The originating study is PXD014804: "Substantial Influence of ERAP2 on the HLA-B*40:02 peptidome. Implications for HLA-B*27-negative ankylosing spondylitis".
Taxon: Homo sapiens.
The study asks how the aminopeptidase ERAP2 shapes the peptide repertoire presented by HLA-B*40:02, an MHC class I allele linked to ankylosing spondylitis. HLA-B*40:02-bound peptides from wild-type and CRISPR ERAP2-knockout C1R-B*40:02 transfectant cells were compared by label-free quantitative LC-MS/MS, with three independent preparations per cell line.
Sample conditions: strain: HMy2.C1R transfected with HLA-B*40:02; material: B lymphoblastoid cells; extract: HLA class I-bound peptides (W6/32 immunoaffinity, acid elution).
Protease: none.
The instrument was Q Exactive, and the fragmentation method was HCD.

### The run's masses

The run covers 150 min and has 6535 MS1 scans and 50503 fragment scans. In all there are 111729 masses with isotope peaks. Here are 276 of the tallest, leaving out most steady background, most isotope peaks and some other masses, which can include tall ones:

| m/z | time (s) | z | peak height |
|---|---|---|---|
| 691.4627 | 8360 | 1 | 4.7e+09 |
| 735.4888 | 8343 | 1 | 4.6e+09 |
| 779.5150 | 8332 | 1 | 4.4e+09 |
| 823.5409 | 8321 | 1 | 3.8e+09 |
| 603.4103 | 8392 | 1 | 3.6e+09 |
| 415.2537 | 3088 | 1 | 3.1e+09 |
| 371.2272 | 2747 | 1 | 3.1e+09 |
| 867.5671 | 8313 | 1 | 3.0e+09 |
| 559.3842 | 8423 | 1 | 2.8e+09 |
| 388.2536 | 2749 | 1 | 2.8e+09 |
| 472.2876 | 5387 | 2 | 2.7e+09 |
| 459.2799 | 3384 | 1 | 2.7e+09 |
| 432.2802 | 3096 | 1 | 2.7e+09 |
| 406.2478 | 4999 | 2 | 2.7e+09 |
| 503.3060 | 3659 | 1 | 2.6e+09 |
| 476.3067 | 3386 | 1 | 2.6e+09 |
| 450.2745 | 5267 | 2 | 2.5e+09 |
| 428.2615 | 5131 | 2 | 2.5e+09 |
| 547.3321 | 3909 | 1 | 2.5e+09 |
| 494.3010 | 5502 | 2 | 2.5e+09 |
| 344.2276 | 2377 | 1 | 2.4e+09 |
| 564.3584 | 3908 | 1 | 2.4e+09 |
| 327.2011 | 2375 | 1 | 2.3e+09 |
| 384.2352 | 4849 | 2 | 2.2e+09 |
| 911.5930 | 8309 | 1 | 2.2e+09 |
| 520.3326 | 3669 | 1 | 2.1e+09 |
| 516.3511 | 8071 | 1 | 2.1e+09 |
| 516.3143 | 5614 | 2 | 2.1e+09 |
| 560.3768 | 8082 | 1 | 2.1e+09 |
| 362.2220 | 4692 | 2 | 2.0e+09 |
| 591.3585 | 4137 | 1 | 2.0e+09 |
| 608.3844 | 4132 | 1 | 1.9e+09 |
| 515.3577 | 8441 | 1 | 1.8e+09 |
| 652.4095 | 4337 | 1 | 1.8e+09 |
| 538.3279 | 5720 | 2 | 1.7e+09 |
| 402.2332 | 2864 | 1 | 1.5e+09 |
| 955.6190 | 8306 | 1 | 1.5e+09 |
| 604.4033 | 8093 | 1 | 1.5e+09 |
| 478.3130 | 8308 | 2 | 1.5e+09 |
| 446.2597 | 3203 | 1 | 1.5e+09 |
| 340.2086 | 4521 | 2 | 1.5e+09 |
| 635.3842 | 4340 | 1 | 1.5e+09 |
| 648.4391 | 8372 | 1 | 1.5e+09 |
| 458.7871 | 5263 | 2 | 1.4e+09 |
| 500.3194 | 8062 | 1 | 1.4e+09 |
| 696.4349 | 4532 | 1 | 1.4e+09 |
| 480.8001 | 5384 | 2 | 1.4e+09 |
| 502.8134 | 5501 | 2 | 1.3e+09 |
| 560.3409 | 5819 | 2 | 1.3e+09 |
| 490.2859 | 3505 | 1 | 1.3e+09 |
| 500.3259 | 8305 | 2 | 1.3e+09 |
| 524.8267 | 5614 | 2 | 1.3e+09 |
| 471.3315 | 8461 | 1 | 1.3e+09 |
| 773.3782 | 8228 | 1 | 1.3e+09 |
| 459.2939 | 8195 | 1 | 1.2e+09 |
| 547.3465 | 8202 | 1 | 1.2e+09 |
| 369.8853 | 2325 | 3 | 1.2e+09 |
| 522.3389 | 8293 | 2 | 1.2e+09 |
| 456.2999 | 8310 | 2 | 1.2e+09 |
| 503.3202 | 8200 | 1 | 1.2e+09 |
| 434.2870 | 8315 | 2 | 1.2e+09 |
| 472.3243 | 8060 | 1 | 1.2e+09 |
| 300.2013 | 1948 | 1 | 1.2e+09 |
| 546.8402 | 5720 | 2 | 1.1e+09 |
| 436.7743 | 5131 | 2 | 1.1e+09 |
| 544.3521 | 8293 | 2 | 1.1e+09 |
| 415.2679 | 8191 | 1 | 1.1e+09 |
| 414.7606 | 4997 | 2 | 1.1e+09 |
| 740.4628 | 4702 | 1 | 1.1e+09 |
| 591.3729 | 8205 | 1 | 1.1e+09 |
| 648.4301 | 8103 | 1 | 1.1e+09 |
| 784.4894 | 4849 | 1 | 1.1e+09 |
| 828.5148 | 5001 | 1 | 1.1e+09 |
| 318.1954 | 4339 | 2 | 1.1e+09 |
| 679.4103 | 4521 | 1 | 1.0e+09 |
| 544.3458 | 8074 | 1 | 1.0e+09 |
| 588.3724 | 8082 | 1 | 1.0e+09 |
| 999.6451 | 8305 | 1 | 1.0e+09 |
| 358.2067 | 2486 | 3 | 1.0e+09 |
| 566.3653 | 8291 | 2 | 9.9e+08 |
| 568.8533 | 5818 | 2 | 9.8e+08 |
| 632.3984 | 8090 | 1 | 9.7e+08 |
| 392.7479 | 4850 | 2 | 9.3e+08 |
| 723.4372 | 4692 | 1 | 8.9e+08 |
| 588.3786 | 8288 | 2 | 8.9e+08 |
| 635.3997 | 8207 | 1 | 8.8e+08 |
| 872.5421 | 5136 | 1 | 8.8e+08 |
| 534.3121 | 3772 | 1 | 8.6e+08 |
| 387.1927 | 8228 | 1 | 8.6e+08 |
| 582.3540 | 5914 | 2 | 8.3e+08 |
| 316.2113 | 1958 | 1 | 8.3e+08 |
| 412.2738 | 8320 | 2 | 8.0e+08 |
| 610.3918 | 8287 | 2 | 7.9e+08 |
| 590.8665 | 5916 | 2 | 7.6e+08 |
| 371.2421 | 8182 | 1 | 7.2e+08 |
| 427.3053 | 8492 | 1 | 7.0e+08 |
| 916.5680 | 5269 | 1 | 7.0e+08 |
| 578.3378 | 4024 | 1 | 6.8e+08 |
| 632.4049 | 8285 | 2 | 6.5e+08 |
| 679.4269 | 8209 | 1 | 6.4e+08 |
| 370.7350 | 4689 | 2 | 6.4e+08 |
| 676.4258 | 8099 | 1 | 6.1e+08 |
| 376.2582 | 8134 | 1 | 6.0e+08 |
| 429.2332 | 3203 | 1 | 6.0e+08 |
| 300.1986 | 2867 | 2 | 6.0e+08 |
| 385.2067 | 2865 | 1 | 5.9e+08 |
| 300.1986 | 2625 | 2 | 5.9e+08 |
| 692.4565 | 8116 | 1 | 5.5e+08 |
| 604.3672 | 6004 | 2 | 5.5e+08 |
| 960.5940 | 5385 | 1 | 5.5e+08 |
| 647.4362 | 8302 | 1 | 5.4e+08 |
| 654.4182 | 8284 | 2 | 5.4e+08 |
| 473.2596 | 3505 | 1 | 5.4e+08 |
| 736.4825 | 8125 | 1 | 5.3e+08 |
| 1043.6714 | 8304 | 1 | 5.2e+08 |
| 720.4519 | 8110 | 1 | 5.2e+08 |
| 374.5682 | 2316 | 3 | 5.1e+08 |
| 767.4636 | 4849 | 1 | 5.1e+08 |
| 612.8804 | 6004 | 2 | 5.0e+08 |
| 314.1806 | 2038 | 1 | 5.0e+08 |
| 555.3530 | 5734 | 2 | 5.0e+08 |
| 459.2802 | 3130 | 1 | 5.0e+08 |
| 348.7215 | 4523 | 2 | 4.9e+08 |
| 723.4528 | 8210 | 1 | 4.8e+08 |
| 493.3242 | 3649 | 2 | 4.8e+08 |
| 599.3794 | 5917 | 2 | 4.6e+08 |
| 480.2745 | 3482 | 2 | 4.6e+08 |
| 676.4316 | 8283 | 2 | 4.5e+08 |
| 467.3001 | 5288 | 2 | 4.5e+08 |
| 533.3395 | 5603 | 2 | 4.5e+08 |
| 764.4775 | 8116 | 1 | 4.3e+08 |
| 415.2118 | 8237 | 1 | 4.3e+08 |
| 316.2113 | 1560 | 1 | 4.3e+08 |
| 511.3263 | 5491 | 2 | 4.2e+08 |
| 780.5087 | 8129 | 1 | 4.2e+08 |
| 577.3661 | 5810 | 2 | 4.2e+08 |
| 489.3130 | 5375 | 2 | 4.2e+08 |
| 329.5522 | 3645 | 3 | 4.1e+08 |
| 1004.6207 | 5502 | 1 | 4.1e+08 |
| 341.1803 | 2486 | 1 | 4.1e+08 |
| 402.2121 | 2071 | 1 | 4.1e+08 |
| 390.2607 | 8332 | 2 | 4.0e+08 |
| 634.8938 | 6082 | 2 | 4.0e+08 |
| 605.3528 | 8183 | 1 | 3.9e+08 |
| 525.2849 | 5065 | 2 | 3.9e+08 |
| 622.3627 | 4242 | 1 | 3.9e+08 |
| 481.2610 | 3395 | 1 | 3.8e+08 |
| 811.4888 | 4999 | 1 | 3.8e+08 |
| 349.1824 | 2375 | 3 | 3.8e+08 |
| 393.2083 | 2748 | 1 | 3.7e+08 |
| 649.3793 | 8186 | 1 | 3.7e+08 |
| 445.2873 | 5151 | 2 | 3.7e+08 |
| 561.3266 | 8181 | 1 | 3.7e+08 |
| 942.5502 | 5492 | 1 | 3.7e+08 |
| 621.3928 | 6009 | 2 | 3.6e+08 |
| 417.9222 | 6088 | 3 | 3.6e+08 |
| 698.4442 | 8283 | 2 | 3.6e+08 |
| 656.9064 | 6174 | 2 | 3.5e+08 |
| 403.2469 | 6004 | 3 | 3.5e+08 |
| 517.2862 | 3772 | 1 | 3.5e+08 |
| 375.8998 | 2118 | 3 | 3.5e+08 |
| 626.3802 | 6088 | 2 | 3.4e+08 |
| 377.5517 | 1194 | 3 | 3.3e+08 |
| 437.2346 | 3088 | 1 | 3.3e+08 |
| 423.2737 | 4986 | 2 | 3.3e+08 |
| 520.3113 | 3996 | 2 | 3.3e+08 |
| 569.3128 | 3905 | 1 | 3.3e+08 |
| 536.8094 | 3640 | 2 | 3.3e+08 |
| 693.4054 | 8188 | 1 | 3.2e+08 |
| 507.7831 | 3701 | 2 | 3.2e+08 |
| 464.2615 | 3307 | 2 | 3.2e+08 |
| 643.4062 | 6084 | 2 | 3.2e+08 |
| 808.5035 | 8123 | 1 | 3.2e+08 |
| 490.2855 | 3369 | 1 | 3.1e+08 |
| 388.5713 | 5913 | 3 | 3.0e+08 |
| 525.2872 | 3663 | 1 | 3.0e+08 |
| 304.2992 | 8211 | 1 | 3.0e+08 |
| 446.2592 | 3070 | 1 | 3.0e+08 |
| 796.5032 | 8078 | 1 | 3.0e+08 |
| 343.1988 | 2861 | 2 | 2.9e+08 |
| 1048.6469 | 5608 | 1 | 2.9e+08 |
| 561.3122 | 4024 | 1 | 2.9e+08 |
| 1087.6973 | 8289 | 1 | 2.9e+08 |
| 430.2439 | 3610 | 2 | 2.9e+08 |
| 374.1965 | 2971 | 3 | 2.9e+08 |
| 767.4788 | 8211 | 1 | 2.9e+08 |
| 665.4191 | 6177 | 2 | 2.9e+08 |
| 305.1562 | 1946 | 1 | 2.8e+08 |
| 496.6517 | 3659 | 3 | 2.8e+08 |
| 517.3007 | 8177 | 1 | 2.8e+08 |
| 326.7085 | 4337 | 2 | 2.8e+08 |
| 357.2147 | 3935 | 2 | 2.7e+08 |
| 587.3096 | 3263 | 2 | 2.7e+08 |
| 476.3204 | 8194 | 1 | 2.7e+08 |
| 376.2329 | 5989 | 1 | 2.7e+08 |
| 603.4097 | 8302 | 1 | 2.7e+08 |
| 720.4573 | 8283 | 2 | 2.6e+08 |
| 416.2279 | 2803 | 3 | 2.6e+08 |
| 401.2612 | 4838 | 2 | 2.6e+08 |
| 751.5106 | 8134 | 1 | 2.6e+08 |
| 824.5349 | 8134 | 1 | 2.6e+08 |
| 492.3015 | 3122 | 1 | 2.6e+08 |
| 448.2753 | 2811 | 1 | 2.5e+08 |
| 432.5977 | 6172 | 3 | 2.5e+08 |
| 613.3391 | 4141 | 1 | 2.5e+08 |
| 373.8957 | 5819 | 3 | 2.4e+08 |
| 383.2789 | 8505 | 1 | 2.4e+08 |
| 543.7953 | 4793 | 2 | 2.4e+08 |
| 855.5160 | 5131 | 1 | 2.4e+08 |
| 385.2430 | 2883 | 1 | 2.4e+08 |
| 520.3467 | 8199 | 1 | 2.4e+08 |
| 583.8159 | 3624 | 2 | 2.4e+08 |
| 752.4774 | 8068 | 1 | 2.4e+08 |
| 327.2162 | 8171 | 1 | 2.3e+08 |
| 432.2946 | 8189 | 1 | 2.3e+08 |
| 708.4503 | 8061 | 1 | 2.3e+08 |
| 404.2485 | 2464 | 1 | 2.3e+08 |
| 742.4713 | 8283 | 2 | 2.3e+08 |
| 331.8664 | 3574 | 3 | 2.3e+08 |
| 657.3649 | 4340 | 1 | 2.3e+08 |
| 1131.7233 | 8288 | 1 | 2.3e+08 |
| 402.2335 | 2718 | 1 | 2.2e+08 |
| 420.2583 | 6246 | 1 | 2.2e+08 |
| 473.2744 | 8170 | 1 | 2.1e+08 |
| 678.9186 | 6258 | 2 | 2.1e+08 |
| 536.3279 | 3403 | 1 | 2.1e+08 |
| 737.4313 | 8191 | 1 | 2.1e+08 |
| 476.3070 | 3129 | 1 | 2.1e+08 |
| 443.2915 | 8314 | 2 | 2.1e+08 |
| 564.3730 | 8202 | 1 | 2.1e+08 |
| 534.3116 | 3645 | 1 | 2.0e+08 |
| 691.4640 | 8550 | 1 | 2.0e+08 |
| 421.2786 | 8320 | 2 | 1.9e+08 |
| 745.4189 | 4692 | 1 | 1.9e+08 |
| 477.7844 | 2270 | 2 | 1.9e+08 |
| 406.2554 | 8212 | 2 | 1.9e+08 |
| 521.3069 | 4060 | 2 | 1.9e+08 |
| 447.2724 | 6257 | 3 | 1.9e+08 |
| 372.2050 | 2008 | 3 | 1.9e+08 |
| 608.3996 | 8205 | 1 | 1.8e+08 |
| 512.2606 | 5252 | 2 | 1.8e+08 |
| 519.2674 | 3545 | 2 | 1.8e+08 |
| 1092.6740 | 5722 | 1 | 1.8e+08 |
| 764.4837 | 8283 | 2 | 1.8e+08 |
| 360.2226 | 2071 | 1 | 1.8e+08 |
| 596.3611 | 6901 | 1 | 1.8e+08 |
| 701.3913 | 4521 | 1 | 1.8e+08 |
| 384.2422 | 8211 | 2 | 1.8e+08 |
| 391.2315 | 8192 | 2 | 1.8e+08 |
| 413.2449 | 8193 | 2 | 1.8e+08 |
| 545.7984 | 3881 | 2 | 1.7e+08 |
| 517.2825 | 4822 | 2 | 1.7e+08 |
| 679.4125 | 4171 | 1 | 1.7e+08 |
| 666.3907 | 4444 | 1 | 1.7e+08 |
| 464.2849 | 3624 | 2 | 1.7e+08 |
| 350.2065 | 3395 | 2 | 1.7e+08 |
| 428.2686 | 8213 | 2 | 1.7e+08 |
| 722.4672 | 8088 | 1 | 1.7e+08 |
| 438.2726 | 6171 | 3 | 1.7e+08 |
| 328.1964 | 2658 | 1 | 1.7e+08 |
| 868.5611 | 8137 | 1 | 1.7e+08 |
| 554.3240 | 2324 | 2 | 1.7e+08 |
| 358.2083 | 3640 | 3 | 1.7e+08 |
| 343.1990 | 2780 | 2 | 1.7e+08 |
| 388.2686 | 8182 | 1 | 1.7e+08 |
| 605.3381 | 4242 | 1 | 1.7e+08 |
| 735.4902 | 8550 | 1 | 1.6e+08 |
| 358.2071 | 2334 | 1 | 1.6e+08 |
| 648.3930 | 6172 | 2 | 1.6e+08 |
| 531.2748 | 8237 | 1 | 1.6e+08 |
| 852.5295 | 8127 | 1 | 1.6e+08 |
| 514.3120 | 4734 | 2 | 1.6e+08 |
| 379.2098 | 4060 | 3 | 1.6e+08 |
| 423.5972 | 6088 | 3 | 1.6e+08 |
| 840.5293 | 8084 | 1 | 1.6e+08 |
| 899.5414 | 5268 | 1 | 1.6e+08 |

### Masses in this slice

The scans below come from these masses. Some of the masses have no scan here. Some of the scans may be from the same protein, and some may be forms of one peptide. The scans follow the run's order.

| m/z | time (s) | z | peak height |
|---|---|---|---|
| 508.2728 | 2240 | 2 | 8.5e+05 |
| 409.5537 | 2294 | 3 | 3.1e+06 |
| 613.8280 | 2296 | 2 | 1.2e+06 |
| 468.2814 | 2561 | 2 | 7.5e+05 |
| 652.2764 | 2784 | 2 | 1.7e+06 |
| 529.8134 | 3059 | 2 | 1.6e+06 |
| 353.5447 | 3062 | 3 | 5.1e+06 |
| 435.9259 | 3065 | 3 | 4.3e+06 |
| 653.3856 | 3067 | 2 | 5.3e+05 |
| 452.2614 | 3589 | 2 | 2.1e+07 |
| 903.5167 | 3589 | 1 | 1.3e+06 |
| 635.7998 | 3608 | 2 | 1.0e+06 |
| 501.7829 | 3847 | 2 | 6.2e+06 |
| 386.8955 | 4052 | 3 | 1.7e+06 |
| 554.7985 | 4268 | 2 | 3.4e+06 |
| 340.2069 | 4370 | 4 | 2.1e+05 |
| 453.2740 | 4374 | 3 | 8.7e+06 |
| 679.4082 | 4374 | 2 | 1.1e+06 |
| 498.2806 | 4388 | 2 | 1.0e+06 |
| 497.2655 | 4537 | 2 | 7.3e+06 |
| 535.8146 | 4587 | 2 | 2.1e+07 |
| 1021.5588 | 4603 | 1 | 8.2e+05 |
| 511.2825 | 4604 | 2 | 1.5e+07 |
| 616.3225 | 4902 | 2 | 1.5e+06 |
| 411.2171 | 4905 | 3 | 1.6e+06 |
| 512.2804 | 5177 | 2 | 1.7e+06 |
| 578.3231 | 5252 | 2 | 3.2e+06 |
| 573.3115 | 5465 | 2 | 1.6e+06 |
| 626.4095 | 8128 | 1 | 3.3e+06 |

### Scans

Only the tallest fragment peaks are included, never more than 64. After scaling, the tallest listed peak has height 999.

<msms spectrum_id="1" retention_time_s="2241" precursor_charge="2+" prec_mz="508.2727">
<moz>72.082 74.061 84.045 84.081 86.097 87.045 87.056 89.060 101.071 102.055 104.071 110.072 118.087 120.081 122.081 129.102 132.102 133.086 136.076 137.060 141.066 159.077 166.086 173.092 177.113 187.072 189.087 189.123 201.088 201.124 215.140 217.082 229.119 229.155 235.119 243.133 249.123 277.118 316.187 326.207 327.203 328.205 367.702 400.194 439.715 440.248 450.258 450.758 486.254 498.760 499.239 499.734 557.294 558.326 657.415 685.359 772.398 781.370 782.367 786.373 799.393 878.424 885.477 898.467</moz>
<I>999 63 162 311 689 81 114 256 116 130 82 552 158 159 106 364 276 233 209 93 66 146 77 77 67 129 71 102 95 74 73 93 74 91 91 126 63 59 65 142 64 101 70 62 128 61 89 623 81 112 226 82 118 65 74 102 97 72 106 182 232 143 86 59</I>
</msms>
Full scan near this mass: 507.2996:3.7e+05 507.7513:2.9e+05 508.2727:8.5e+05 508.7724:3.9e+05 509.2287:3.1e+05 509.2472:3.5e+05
Fragment matches:
- 72.08: imm. V
- 84.05: imm. E-H2O
- 84.08: imm. K-NH3
- 87.06: imm. N
- 101.07: imm. Q
- 102.06: imm. E
- 118.09: y1
- 235.12: b4-NH3 2+
- 400.19: b7 2+
- 486.25: b4
- 557.29: b5
- 685.36: b6
- 781.37: b7-H2O
- 782.37: b7-NH3
- 799.39: b7
- 898.47: b8
First choice: KEEVAQNVV - high, 99%
Protein: N-myc-interactor (NMI, Q13287)

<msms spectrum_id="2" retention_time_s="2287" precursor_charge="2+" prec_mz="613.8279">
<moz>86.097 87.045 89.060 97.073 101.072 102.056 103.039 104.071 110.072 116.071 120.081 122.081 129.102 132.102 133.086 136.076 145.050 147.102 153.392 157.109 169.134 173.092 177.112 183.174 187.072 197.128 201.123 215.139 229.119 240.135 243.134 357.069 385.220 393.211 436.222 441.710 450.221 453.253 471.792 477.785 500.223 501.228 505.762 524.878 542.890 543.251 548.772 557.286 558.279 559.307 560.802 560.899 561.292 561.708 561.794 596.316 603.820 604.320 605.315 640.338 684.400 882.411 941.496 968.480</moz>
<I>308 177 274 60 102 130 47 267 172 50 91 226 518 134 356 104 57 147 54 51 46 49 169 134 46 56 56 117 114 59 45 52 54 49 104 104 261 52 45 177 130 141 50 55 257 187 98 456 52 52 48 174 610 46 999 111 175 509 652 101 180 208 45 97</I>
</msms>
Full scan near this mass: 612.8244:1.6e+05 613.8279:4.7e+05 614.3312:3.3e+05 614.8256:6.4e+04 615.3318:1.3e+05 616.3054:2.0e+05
Fragment matches:
- 86.10: imm. L/I
- 101.07: imm. Q
- 102.06: imm. E
- 132.10: y1
- 441.71: b7-NH3 2+
- 450.22: b7 2+
- 543.25: b4
- 605.32: parent-NH3 2+
- 684.40: y6
- 882.41: b7-NH3
- 941.50: y8
First choice: REQEAREPVL - fairly high, 90%
Protein: Enhancer of mRNA-decapping protein 4 (EDC4, Q6P2E9)

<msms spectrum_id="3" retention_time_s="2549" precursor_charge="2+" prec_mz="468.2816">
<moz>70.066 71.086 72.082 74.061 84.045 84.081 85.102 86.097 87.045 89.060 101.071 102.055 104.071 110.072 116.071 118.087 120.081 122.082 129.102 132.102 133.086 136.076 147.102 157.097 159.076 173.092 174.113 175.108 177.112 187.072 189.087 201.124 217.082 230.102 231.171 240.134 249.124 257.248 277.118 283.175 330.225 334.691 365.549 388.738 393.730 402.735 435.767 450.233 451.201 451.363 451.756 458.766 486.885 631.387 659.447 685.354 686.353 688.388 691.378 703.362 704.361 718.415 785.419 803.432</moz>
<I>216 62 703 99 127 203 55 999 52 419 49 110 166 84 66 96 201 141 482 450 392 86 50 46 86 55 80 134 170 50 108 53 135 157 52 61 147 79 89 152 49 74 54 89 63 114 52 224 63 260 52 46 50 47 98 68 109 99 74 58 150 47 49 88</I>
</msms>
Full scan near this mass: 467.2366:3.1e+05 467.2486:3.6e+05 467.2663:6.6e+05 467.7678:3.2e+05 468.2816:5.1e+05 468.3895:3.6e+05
Fragment matches:
- 84.05: imm. E-H2O
- 84.08: imm. K-NH3
- 86.10: imm. L/I
- 102.06: imm. E
- 120.08: imm. F
- 132.10: y1
- 249.12: a2
- 277.12: b2
- 330.23: y6 2+
- 393.73: b7-H2O 2+
- 402.74: b7 2+
- 659.45: y6
- 691.38: b6
First choice: FEKASKIL - low, 50%
Protein: Telomeric repeat-binding factor 2 (TERF2, Q15554), if the peptide is right

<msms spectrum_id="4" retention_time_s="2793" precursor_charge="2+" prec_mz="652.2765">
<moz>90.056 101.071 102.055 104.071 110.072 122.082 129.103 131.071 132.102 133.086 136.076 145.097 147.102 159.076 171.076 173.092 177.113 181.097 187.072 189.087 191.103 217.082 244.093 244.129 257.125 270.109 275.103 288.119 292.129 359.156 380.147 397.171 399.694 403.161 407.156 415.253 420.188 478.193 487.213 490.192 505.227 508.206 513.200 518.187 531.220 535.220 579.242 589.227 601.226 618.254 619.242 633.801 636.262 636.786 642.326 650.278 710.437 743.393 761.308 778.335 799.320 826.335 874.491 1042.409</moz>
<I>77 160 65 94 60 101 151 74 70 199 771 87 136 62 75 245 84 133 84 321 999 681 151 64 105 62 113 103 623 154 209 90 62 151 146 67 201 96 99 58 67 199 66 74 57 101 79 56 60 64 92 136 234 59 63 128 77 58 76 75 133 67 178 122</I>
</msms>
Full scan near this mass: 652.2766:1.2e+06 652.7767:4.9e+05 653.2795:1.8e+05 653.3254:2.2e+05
Fragment matches:
- 90.06: y1
- 101.07: imm. Q
- 102.06: imm. E
- 136.08: imm. Y
- 159.08: int(DA-CO)
- 173.09: y2-H2O
- 187.07: int(DA)
- 189.09: a2
- 191.10: y2
- 217.08: b2
- 244.09: int(QD)
- 244.13: y3-H2O
- 257.13: int(QQ)
- 270.11: int(DAT-H2O)
- 288.12: int(DAT)
- 292.13: int(YQ)
- 359.16: y4-H2O
- 380.15: b3
- 407.16: int(YQD)
- 420.19: int(YQQ)
- 478.19: int(YQDA)
- 487.21: y5-H2O
- 490.19: b4-H2O
- 505.23: y5
- 508.21: b4
- 618.25: b5-H2O
- 619.24: b5-NH3
- 636.26: b5
- 650.28: y6-H2O
- 778.34: y7-H2O
- 799.32: b6
- 1042.41: b8
First choice: SEYQQYQDATA - high, 99%
Protein: Tubulin beta-3 chain (TUBB3, Q13509) (or a close relative)

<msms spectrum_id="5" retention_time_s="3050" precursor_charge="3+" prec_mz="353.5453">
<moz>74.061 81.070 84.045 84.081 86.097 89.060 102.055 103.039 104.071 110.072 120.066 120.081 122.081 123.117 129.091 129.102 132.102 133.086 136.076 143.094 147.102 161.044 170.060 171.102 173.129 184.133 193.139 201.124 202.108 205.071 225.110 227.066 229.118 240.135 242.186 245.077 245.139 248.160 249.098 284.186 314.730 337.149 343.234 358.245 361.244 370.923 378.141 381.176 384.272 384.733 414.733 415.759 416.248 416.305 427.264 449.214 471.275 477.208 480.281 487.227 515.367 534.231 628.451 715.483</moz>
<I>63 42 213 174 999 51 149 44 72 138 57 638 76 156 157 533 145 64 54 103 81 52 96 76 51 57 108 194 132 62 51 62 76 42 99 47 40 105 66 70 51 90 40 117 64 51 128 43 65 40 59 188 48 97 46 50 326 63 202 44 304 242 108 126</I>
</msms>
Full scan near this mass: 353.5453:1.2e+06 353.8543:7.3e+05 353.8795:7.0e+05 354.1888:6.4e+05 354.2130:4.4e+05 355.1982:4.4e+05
Fragment matches:
- 84.05: imm. E-H2O
- 84.08: imm. K-NH3
- 86.10: imm. L/I
- 102.06: imm. E
- 132.10: y1
- 201.12: a2
- 229.12: b2
- 242.19: y2-H2O
- 314.73: y5 2+
- 358.25: y6 2+
- 384.27: int(VRK)
- 415.76: y7 2+
- 471.28: y8-H2O 2+
- 480.28: y8 2+
- 515.37: y4
- 628.45: y5
- 715.48: y6
First choice: VEDSIVRKL - high, 99%
Protein: Cullin-5 (CUL5, Q93034)

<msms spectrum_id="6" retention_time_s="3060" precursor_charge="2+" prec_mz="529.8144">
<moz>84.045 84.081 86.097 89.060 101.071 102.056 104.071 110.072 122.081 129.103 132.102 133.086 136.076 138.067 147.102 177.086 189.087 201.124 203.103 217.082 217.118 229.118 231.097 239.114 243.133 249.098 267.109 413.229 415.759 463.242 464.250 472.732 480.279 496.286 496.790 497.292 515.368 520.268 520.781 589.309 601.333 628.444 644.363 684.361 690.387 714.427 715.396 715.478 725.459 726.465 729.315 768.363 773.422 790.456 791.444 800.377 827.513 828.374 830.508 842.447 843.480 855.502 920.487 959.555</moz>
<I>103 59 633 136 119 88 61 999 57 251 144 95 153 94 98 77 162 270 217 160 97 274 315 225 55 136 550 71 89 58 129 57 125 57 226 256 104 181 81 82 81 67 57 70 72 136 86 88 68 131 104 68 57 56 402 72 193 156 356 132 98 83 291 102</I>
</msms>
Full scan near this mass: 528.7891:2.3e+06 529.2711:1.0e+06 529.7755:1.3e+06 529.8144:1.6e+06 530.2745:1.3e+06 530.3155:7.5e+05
Same neutral mass as scan 5, at another charge and at about the same time. Shared peaks include that scan's b2, y1, y4, y5, y6, y7 2+ and y8 2+.
Fragment matches:
- 84.05: imm. E-H2O
- 84.08: imm. K-NH3
- 86.10: imm. L/I
- 102.06: imm. E
- 132.10: y1
- 201.12: a2
- 229.12: b2
- 415.76: y7 2+
- 480.28: y8 2+
- 515.37: y4
- 628.44: y5
- 715.48: y6
- 830.51: y7
- 959.56: y8
First choice: VEDSIVRKL - high, 99%
Protein: Cullin-5 (CUL5, Q93034)

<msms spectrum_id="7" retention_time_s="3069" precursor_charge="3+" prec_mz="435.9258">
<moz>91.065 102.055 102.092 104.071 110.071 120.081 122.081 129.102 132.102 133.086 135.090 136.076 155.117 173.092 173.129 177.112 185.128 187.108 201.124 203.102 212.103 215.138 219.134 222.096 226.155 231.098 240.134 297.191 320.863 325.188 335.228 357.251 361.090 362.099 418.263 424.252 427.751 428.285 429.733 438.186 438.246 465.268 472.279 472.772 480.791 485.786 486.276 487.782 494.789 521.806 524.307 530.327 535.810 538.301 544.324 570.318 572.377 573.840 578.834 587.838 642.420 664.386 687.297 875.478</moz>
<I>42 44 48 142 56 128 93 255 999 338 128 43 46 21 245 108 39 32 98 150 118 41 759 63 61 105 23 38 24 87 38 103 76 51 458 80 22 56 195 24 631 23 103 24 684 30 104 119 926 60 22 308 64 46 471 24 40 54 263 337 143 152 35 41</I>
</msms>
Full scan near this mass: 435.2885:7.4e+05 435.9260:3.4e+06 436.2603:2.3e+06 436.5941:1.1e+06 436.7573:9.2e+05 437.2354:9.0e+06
Fragment matches:
- 102.06: imm. E
- 110.07: imm. H
- 132.10: y1
- 177.11: b3-H2O 2+
- 187.11: int(VS)
- 201.12: y2-H2O
- 212.10: int(PN)
- 219.13: y2
- 240.13: b2-H2O
- 325.19: int(PNI)
- 429.73: b7-NH3 2+
- 438.25: b7 2+
- 485.79: b8-H2O 2+
- 486.28: b8-NH3 2+
- 494.79: b8 2+
- 535.81: b9-NH3 2+
- 544.32: b9 2+
- 578.83: b10-H2O 2+
- 587.84: b10 2+
- 664.39: b5
- 875.48: b7
First choice: KELRHPNIVSL - high, 99%
Protein: Cyclin-dependent kinase 1 (CDK1, P06493)

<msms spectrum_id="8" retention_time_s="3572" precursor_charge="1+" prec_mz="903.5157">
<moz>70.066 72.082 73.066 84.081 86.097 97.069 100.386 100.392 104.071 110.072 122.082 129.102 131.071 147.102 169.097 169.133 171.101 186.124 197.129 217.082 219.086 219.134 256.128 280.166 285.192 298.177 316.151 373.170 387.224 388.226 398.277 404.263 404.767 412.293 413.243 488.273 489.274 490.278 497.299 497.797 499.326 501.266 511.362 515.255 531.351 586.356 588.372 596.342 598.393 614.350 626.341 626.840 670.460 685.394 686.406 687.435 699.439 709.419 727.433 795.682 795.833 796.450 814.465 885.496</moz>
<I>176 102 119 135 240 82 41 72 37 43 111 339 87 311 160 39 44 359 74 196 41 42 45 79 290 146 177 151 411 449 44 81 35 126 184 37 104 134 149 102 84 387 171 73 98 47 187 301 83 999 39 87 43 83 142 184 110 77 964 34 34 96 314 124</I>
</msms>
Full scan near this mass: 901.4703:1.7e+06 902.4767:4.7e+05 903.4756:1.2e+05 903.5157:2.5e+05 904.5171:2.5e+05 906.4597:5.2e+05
Fragment matches:
- 72.08: imm. V
- 84.08: imm. K-NH3
- 86.10: imm. L/I
- 186.12: int(GK)
- 217.08: b2
- 285.19: int(VGK)
- 316.15: b3
- 373.17: b4
- 398.28: int(VGKL)
- 412.29: int(GKLL)
- 501.27: b5
- 531.35: y5
- 586.36: a6
- 588.37: y6
- 596.34: b6-H2O
- 614.35: b6
- 687.44: y7
- 699.44: a7
- 709.42: b7-H2O
- 727.43: b7
- 796.45: b8-H2O
- 814.47: b8
- 885.50: parent-H2O
First choice: SEVGKLLSA - high, 99%
Protein: WD repeat-containing protein 54 (WDR54, Q9H977)

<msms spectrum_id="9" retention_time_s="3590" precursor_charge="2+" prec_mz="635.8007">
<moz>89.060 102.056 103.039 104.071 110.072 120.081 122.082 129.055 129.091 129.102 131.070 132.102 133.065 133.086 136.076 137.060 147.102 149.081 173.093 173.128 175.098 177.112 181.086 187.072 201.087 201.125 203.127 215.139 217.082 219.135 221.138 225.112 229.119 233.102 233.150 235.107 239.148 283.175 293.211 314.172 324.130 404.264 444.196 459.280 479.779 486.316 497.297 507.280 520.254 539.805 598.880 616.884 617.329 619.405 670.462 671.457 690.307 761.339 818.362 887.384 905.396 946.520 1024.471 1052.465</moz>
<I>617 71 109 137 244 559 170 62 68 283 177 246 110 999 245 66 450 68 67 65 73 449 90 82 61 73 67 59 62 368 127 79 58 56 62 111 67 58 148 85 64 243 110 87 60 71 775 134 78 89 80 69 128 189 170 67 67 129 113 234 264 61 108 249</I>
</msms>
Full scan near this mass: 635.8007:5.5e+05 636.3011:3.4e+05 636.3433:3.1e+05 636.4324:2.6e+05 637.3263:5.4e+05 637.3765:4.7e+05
Fragment matches:
- 102.06: imm. E
- 120.08: imm. F
- 132.10: y1
- 201.13: y2-H2O
- 219.14: y2
- 444.20: b9-H2O 2+
- 690.31: b6
- 761.34: b7
- 818.36: b8
- 887.38: b9-H2O
- 905.40: b9
- 1024.47: a10
- 1052.47: b10
First choice: RESESTAGSFSL - high, 99%
Protein: Tyrosine-protein kinase Lck (LCK, P06239)

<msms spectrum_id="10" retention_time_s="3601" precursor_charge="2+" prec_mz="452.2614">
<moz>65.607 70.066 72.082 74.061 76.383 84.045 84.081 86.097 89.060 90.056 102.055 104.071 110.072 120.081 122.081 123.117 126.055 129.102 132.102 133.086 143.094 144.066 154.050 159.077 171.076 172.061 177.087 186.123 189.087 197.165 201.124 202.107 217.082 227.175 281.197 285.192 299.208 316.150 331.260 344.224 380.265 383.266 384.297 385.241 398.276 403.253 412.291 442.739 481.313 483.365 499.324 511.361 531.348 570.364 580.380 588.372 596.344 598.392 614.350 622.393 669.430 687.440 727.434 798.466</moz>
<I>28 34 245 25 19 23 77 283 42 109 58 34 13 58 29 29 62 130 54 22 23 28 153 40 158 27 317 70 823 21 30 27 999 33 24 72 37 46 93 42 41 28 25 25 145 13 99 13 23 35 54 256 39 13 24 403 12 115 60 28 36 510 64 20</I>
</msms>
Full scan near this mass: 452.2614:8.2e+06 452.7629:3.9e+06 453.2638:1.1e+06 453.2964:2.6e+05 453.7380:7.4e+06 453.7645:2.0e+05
Same neutral mass as scan 8, at another charge and at about the same time. The peaks in common include scan 8's b2, b3, b6, b7, y5, y6 and y7.
Fragment matches:
- 72.08: imm. V
- 84.05: imm. E-H2O
- 84.08: imm. K-NH3
- 86.10: imm. L/I
- 90.06: y1
- 102.06: imm. E
- 159.08: y2-H2O
- 177.09: y2
- 186.12: int(GK)
- 189.09: a2
- 201.12: int(LS)
- 217.08: b2
- 227.18: int(LL)
- 285.19: int(VGK)
- 299.21: int(GKL)
- 316.15: b3
- 344.22: y7 2+
- 385.24: y4-H2O
- 398.28: int(VGKL)
- 403.25: y4
- 412.29: int(GKLL)
- 531.35: y5
- 570.36: y6-H2O
- 588.37: y6
- 596.34: b6-H2O
- 614.35: b6
- 669.43: y7-H2O
- 687.44: y7
- 727.43: b7
- 798.47: y8-H2O
First choice: SEVGKLLSA - high, 99%
Protein: WD repeat-containing protein 54 (WDR54, Q9H977)

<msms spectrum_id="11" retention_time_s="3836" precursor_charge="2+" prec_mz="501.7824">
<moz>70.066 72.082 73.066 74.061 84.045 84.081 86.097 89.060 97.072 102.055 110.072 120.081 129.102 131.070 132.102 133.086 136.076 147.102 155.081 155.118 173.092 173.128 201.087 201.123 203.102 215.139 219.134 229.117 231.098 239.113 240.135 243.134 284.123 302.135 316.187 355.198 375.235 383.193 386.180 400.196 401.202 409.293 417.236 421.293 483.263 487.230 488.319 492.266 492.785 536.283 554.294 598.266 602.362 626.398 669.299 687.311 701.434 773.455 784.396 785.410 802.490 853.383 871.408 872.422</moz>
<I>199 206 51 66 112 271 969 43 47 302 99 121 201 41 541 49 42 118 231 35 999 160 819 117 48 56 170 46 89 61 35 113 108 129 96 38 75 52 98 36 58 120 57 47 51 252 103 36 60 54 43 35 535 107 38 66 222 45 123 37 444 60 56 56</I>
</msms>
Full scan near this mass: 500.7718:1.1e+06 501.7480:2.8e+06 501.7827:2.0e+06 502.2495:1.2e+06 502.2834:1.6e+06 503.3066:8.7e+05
Fragment matches:
- 72.08: imm. V
- 74.06: imm. T
- 84.05: imm. E-H2O
- 86.10: imm. L/I
- 102.06: imm. E
- 132.10: y1
- 173.09: a2
- 201.09: b2
- 201.12: y2-H2O
- 203.10: int(ET-CO)
- 219.13: y2
- 231.10: int(ET)
- 284.12: b3-H2O
- 302.14: b3
- 375.24: y3
- 383.19: b4-H2O
- 401.20: b4
- 488.32: y4
- 602.36: y5
- 701.43: y6
First choice: AETVNLRSL - high, 99%
Protein: Beta/gamma crystallin domain-containing protein 1 (CRYBG1, Q9Y4K1)
Likely also present: AETFHTPSL (2+, m/z 501.75): y3 316.19, y4 417.24, y5 554.29, b6 687.31

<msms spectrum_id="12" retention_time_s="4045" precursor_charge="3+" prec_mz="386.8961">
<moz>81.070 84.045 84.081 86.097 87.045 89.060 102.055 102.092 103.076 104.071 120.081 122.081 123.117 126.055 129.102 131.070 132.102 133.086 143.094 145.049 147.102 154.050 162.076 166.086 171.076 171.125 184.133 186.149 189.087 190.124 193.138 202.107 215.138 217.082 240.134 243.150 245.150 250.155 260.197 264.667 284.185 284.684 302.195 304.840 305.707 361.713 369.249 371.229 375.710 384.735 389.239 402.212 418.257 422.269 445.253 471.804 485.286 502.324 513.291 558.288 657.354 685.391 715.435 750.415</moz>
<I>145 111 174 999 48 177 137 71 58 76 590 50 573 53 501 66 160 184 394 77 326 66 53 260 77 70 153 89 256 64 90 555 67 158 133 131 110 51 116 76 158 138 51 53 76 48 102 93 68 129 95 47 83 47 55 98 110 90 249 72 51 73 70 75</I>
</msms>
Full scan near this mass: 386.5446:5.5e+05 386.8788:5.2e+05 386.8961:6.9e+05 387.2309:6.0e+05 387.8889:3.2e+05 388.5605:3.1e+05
Fragment matches:
- 84.05: imm. E-H2O
- 84.08: imm. K-NH3
- 86.10: imm. L/I
- 102.06: imm. E
- 132.10: y1
- 189.09: a2
- 217.08: b2
- 243.15: y4-NH3 2+
- 260.20: y2
- 371.23: y3-H2O
- 389.24: y3
- 422.27: y7 2+
- 471.80: y8 2+
- 502.32: y4
- 558.29: b5
- 657.35: b6
- 715.44: y6
First choice: SEVKNVLEKL - high, 99%
Protein: Golgin-45 (BLZF1, Q9H2G9)

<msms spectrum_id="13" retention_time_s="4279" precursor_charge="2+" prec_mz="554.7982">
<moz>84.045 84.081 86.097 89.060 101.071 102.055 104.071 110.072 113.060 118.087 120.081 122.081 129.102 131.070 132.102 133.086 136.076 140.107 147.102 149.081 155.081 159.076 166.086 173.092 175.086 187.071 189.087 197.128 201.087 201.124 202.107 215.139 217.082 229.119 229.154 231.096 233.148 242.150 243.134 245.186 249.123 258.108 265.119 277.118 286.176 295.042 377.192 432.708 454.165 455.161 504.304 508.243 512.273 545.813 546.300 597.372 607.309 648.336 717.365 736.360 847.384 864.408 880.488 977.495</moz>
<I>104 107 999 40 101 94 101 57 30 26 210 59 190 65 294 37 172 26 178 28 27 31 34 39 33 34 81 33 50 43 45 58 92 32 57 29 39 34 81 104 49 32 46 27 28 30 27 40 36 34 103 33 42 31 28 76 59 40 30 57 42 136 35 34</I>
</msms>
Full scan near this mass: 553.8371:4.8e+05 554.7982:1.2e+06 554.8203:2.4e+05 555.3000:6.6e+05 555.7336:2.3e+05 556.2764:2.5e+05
Fragment matches:
- 84.05: imm. E-H2O
- 84.08: imm. K-NH3
- 86.10: imm. L/I
- 101.07: imm. Q
- 102.06: imm. E
- 132.10: y1
- 136.08: imm. Y
- 189.09: a2
- 201.12: int(VE-CO)
- 217.08: b2
- 229.12: int(VE)
- 242.15: int(QL)
- 245.19: y2
- 258.11: int(EQ)
- 432.71: b7 2+
- 508.24: b4
- 607.31: b5
- 847.38: b7-NH3
- 864.41: b7
- 977.50: b8
First choice: SEKYVEQLL - high, 99%
Protein: Cullin-5 (CUL5, Q93034)

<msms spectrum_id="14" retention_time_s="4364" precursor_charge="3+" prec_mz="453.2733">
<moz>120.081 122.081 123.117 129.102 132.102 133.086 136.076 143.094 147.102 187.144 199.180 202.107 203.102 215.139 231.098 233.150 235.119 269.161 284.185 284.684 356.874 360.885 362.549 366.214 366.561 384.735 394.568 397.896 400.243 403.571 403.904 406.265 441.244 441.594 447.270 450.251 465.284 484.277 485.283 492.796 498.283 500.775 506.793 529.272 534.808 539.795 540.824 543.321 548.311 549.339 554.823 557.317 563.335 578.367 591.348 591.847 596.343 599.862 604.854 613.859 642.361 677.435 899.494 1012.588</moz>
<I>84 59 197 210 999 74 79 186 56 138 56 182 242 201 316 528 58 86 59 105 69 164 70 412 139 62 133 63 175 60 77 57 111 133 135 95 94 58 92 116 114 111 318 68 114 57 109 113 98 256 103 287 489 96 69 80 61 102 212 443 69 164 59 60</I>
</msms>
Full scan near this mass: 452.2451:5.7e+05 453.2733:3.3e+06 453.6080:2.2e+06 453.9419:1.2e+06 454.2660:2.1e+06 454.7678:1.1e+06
Fragment matches:
- 132.10: y1
- 215.14: y2-H2O
- 233.15: y2
- 406.27: y7-H2O 2+
- 441.24: b7-H2O 2+
- 447.27: parent-H2O 3+
- 450.25: b7 2+
- 498.28: b8-NH3 2+
- 506.79: b8 2+
- 529.27: b4
- 554.82: b9-NH3 2+
- 563.34: b9 2+
- 604.85: b10-H2O 2+
- 613.86: b10 2+
- 642.36: b5
- 899.49: b7
- 1012.59: b8
First choice: KERDLKEILTL - high, 99%
Protein: DCC-interacting protein 13-alpha (APPL1, Q9UKG1)
Likely also present: TEVIVPHL (2+, m/z 454.27): b2 231.10, y2 269.16, y3 366.21, y4 465.28, y5 578.37, y6 677.44

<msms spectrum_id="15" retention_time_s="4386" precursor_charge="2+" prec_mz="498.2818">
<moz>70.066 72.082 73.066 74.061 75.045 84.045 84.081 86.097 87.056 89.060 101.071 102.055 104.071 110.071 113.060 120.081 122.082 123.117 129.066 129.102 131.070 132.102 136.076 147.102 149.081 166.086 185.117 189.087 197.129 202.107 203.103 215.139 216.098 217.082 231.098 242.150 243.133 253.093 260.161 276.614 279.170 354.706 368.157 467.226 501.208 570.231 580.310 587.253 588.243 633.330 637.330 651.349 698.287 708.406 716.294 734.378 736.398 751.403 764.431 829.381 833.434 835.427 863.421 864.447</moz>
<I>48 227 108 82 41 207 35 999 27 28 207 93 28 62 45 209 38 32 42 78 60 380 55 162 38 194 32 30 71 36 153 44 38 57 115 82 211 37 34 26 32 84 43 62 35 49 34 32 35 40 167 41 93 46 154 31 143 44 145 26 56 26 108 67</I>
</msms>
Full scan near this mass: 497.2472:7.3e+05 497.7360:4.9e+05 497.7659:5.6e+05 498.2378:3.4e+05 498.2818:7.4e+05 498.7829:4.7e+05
Fragment matches:
- 72.08: imm. V
- 74.06: a1
- 84.05: imm. E-H2O
- 86.10: imm. L/I
- 101.07: imm. Q
- 102.06: imm. E
- 110.07: imm. H
- 132.10: y1
- 203.10: a2
- 231.10: b2
- 242.15: y2-H2O
- 243.13: y2-NH3
- 260.16: y2
- 368.16: b3
- 467.23: b4
- 580.31: b5
- 637.33: b6
- 708.41: a7
- 736.40: b7
First choice: TEHVLGVQL - high, 99%
Protein: Transmembrane protein 231 (TMEM231, Q9H6L2)

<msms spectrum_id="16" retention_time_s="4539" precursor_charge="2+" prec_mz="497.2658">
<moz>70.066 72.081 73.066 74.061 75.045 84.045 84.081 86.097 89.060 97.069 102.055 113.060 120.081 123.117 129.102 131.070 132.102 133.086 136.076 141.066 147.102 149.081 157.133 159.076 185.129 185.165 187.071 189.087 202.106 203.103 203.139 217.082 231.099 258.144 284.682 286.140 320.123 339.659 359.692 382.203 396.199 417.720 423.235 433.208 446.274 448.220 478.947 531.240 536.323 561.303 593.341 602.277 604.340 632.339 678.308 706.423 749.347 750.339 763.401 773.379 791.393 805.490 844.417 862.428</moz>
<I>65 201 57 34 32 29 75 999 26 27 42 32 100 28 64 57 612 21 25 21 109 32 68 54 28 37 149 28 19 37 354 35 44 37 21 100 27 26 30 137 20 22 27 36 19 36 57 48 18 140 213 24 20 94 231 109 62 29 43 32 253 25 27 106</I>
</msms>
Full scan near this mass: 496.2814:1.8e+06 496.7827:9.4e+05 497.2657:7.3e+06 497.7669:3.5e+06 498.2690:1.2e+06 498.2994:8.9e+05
Fragment matches:
- 74.06: a1
- 84.05: imm. E-H2O
- 84.08: imm. K-NH3
- 86.10: imm. L/I
- 102.06: imm. E
- 120.08: imm. F
- 132.10: y1
- 185.13: y2-H2O
- 203.10: a2
- 203.14: y2
- 231.10: b2
- 258.14: int(EK)
- 320.12: int(GDF)
- 339.66: b6 2+
- 396.20: b7 2+
- 433.21: int(GDFL)
- 448.22: int(KGDF)
- 531.24: b5
- 678.31: b6
- 763.40: a7
- 773.38: b7-H2O
- 791.39: b7
- 844.42: b8-H2O
- 862.43: b8
First choice: TEKGDFLAL - high, 98%
Protein: Hexokinase-2 (HK2, P52789)
Likely also present: GEVLGITRF (2+, m/z 496.28): b2 187.07, b3 286.14, y3 423.24, y5 593.34, y6 706.42, y7 805.49

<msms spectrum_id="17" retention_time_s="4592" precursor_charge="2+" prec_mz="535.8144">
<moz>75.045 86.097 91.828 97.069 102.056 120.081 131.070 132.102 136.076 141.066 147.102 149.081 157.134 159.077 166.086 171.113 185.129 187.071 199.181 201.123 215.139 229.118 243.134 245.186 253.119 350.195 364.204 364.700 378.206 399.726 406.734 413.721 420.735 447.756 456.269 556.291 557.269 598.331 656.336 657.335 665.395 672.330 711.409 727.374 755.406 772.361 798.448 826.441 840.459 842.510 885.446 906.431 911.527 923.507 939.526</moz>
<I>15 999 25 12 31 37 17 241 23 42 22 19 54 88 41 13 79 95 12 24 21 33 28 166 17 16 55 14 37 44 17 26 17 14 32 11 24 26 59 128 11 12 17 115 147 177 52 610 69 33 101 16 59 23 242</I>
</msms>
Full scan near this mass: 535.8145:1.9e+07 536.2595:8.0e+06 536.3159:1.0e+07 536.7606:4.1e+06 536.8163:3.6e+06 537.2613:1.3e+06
Fragment matches:
- 86.10: imm. L/I
- 102.06: imm. E
- 132.10: y1
- 157.13: int(AL-CO)
- 159.08: int(EG-CO)
- 171.11: int(VA)
- 185.13: int(AL)
- 187.07: int(EG)
- 201.12: a2
- 229.12: b2
- 245.19: y2
- 378.21: b7 2+
- 413.72: b8 2+
- 557.27: b5
- 656.34: b6
- 755.41: b7
- 798.45: a8
- 826.44: b8
- 842.51: y8
- 911.53: a9
- 939.53: b9
First choice: VEGRDVVALI - high, 99%
Protein: Hexokinase-2 (HK2, P52789)

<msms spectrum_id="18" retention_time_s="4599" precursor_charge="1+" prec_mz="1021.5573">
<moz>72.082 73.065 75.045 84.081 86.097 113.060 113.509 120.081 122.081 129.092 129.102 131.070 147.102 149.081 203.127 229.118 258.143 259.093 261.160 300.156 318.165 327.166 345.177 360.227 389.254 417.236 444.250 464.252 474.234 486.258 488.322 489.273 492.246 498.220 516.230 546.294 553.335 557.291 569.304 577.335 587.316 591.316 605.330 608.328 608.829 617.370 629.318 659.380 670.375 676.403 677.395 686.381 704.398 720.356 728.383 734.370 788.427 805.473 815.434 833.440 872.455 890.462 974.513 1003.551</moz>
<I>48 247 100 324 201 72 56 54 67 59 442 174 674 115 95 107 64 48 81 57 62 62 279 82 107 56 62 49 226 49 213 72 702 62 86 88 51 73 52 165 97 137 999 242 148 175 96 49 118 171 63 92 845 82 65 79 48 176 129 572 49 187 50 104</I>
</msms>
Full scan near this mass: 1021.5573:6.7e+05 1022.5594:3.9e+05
Fragment matches:
- 72.08: imm. V
- 84.08: imm. K-NH3
- 86.10: imm. L/I
- 120.08: imm. F
- 229.12: int(VE)
- 258.14: int(EK)
- 261.16: int(FI)
- 300.16: y3-H2O
- 318.17: y3
- 345.18: b3
- 360.23: int(FIV)
- 389.25: int(KFI)
- 417.24: y4
- 464.25: a4
- 474.23: b4-H2O
- 488.32: int(KFIV)
- 489.27: int(FIVE)
- 492.25: b4
- 577.34: a5
- 587.32: b5-H2O
- 605.33: b5
- 659.38: y6-H2O
- 676.40: a6
- 686.38: b6-H2O
- 704.40: b6
- 815.43: b7-H2O
- 833.44: b7
- 872.46: b8-H2O
- 890.46: b8
- 1003.55: parent-H2O
First choice: SEKFIVEGL - high, 99%
Protein: STE20-related kinase adapter protein alpha (STRADA, Q7RTN6)

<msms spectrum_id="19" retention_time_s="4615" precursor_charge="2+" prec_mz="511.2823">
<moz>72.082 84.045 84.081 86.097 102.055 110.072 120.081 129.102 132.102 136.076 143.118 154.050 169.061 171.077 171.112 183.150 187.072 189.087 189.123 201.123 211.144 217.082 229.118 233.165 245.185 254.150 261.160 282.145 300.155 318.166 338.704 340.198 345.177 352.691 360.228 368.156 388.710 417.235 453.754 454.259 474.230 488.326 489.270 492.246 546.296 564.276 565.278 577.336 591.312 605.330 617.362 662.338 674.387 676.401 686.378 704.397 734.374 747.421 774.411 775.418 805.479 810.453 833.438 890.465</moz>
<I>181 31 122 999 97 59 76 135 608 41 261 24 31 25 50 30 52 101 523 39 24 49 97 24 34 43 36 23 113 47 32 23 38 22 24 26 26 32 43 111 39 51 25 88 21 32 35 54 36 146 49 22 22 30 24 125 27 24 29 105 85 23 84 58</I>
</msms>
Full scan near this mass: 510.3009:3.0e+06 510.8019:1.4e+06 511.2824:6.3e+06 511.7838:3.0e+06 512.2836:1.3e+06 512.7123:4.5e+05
The same neutral mass as scan 18, in a different charge state and at about the same time. The peaks in common include that scan's b3, b4, b5, b6, b7, b8, y3 and y4.
Fragment matches:
- 72.08: imm. V
- 84.05: imm. E-H2O
- 84.08: imm. K-NH3
- 86.10: imm. L/I
- 102.06: imm. E
- 120.08: imm. F
- 132.10: y1
- 169.06: int(EG-H2O)
- 171.11: y2-H2O
- 187.07: int(EG)
- 189.09: a2
- 189.12: y2
- 201.12: int(VE-CO)
- 217.08: b2
- 229.12: int(VE)
- 233.17: int(FI-CO)
- 261.16: int(FI)
- 300.16: y3-H2O
- 318.17: y3
- 345.18: b3
- 360.23: int(FIV)
- 417.24: y4
- 474.23: b4-H2O
- 488.33: int(KFIV)
- 489.27: int(FIVE)
- 492.25: b4
- 577.34: a5
- 605.33: b5
- 676.40: a6
- 704.40: b6
- 805.48: y7
- 833.44: b7
- 890.47: b8
First choice: SEKFIVEGL - high, 99%
Protein: STE20-related kinase adapter protein alpha (STRADA, Q7RTN6)

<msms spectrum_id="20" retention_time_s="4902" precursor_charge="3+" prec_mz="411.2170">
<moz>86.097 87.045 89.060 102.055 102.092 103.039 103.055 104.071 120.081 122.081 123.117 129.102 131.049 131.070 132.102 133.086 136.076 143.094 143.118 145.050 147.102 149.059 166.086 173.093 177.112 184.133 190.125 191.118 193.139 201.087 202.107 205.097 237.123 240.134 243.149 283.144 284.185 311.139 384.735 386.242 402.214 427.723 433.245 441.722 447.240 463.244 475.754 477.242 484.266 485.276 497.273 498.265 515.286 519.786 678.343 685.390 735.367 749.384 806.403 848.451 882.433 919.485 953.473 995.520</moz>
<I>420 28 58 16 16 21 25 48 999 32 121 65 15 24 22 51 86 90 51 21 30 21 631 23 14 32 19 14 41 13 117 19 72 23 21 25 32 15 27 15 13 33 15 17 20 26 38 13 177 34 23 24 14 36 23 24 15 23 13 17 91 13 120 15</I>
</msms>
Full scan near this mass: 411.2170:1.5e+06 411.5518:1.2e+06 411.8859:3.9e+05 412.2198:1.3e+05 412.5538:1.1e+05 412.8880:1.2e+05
Fragment matches:
- 86.10: imm. L/I
- 102.06: imm. E
- 120.08: imm. F
- 136.08: imm. Y
- 166.09: y1
- 205.10: int(FG)
- 237.12: y2
- 240.13: b2-H2O
- 283.14: int(YF-CO)
- 311.14: int(YF)
- 386.24: b3
- 441.72: b7 2+
- 497.27: b4-H2O
- 498.27: b8 2+
- 515.29: b4
- 678.34: b5
- 882.43: b7
- 995.52: b8
First choice: KEKEYFGIAF - high, 99%
Protein: FERM domain-containing protein 4A (FRMD4A, Q9P2Q2)

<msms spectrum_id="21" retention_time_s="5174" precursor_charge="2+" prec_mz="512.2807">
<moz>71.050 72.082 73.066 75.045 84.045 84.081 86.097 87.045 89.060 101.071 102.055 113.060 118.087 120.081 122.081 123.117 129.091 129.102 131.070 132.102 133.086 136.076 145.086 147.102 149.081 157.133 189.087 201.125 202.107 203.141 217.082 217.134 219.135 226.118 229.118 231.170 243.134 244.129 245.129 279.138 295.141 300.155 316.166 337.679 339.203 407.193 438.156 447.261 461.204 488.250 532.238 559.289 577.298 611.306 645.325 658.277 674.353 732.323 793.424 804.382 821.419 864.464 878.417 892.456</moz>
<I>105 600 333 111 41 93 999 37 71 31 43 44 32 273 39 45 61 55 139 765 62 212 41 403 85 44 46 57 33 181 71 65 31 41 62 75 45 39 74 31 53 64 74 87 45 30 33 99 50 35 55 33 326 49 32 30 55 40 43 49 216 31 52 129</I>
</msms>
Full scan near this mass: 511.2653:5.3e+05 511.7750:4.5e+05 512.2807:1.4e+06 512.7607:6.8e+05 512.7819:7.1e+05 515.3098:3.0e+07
Fragment matches:
- 84.08: imm. K-NH3
- 86.10: imm. L/I
- 120.08: imm. F
- 132.10: y1
- 136.08: imm. Y
- 201.13: int(DL-CO)
- 203.14: y2
- 217.13: int(PF-CO)
- 226.12: b2-H2O
- 229.12: int(DL)
- 244.13: b2
- 245.13: int(PF)
- 316.17: int(PFA)
- 337.68: b6 2+
- 339.20: b3-H2O
- 447.26: y4
- 559.29: b5-H2O
- 577.30: b5
- 674.35: b6
- 793.42: a7
- 821.42: b7
- 864.46: a8
- 892.46: b8
First choice: KDLGYPFAL - high, 98%
Protein: Kinetochore protein NDC80 homolog (NDC80, O14777)

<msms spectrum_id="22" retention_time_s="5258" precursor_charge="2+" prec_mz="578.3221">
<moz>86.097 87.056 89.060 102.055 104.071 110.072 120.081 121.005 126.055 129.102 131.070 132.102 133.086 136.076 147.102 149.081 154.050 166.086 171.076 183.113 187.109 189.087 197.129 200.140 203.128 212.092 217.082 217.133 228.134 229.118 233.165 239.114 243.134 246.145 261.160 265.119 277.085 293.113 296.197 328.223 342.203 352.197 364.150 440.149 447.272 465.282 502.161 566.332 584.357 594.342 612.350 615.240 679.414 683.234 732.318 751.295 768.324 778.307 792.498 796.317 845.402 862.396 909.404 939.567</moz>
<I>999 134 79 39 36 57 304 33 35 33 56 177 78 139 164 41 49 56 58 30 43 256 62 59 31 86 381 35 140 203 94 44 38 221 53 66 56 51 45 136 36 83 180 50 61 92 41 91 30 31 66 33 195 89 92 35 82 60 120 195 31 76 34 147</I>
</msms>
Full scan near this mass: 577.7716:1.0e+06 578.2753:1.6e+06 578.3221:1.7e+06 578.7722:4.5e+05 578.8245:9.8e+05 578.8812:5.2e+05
Fragment matches:
- 86.10: imm. L/I
- 102.06: imm. E
- 110.07: imm. H
- 120.08: imm. F
- 132.10: y1
- 189.09: a2
- 197.13: int(PV)
- 217.08: b2
- 233.17: int(FL-CO)
- 239.11: int(TH)
- 261.16: int(FL)
- 328.22: y3
- 352.20: int(LTH)
- 364.15: b3
- 447.27: y4-H2O
- 465.28: y4
- 566.33: y5
- 679.41: y6
- 792.50: y7
- 939.57: y8
First choice: SEFLLTHPVL - high, 99%
Protein: Enhancer of mRNA-decapping protein 4 (EDC4, Q6P2E9)

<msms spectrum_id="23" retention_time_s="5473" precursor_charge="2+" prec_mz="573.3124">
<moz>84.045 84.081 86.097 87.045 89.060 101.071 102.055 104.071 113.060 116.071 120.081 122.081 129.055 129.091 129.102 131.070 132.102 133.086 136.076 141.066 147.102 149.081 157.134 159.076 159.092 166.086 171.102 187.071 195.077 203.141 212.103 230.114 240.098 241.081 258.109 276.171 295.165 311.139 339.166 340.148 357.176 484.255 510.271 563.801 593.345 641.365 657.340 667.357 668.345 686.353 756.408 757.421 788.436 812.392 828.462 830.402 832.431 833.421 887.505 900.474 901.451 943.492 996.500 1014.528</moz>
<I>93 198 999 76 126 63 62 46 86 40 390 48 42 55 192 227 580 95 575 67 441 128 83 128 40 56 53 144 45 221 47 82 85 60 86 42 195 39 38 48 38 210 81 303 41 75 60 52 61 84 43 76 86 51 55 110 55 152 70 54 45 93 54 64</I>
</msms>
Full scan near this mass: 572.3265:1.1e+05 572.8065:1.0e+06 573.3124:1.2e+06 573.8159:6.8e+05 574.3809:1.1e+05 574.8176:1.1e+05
Fragment matches:
- 84.05: imm. E-H2O
- 84.08: imm. K-NH3
- 86.10: imm. L/I
- 102.06: imm. E
- 132.10: y1
- 159.08: a2
- 159.09: imm. W
- 187.07: b2
- 203.14: y2
- 812.39: b7-H2O
- 830.40: b7
- 943.49: b8
- 1014.53: b9
First choice: GETDWKLIAI - fairly high, 90%
Protein: Inorganic pyrophosphatase 2, mitochondrial (PPA2, Q9H2U2)

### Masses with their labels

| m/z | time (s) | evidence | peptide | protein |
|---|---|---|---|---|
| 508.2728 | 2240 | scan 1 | KEEVAQNVV | NMI |
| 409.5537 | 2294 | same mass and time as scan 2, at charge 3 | REQEAREPVL | EDC4 |
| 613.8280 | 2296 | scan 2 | REQEAREPVL | EDC4 |
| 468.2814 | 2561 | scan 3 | FEKASKIL (uncertain) | TERF2, if the peptide is right |
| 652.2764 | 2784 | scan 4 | SEYQQYQDATA | TUBB3 (or a close relative) |
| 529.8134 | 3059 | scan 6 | VEDSIVRKL | CUL5 |
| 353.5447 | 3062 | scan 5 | VEDSIVRKL | CUL5 |
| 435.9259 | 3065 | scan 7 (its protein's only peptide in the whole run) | KELRHPNIVSL | CDK1 (rests on one peptide) |
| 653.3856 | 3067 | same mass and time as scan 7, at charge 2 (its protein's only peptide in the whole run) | KELRHPNIVSL | CDK1 (rests on one peptide) |
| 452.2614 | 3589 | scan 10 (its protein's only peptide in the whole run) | SEVGKLLSA | WDR54 (rests on one peptide) |
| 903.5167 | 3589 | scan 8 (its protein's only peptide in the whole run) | SEVGKLLSA | WDR54 (rests on one peptide) |
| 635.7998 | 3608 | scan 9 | RESESTAGSFSL | LCK |
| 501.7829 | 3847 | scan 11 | AETVNLRSL | CRYBG1 |
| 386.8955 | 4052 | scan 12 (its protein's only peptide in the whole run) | SEVKNVLEKL | BLZF1 (rests on one peptide) |
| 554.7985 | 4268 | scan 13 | SEKYVEQLL | CUL5 |
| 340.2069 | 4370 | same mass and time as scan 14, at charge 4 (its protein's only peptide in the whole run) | KERDLKEILTL | APPL1 (rests on one peptide) |
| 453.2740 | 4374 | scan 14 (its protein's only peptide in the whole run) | KERDLKEILTL | APPL1 (rests on one peptide) |
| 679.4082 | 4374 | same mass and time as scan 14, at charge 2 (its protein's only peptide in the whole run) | KERDLKEILTL | APPL1 (rests on one peptide) |
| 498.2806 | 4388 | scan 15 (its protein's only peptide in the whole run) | TEHVLGVQL | TMEM231 (rests on one peptide) |
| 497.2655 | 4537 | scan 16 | TEKGDFLAL | HK2 |
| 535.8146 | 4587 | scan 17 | VEGRDVVALI | HK2 |
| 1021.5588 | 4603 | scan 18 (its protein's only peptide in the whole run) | SEKFIVEGL | STRADA (rests on one peptide) |
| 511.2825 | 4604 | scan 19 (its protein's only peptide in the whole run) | SEKFIVEGL | STRADA (rests on one peptide) |
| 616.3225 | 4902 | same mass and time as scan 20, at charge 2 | KEKEYFGIAF | FRMD4A |
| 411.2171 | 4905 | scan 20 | KEKEYFGIAF | FRMD4A |
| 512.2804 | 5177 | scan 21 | KDLGYPFAL | NDC80 |
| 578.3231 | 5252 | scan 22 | SEFLLTHPVL | EDC4 |
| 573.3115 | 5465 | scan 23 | GETDWKLIAI | PPA2 |
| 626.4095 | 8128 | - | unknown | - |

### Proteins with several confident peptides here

- Scans 2 and 22: 2 peptides of Enhancer of mRNA-decapping protein 4 (EDC4, Q6P2E9). These scans cover residues 451-460 and 1162-1171 of its 1401 residues.
- Scans 5, 6 and 13: 2 peptides of Cullin-5 (CUL5, Q93034). These scans cover residues 130-138 and 337-345 of its 780 residues.
- Scans 16 and 17: 2 peptides of Hexokinase-2 (HK2, P52789). These scans cover residues 180-189 and 523-531 of its 917 residues.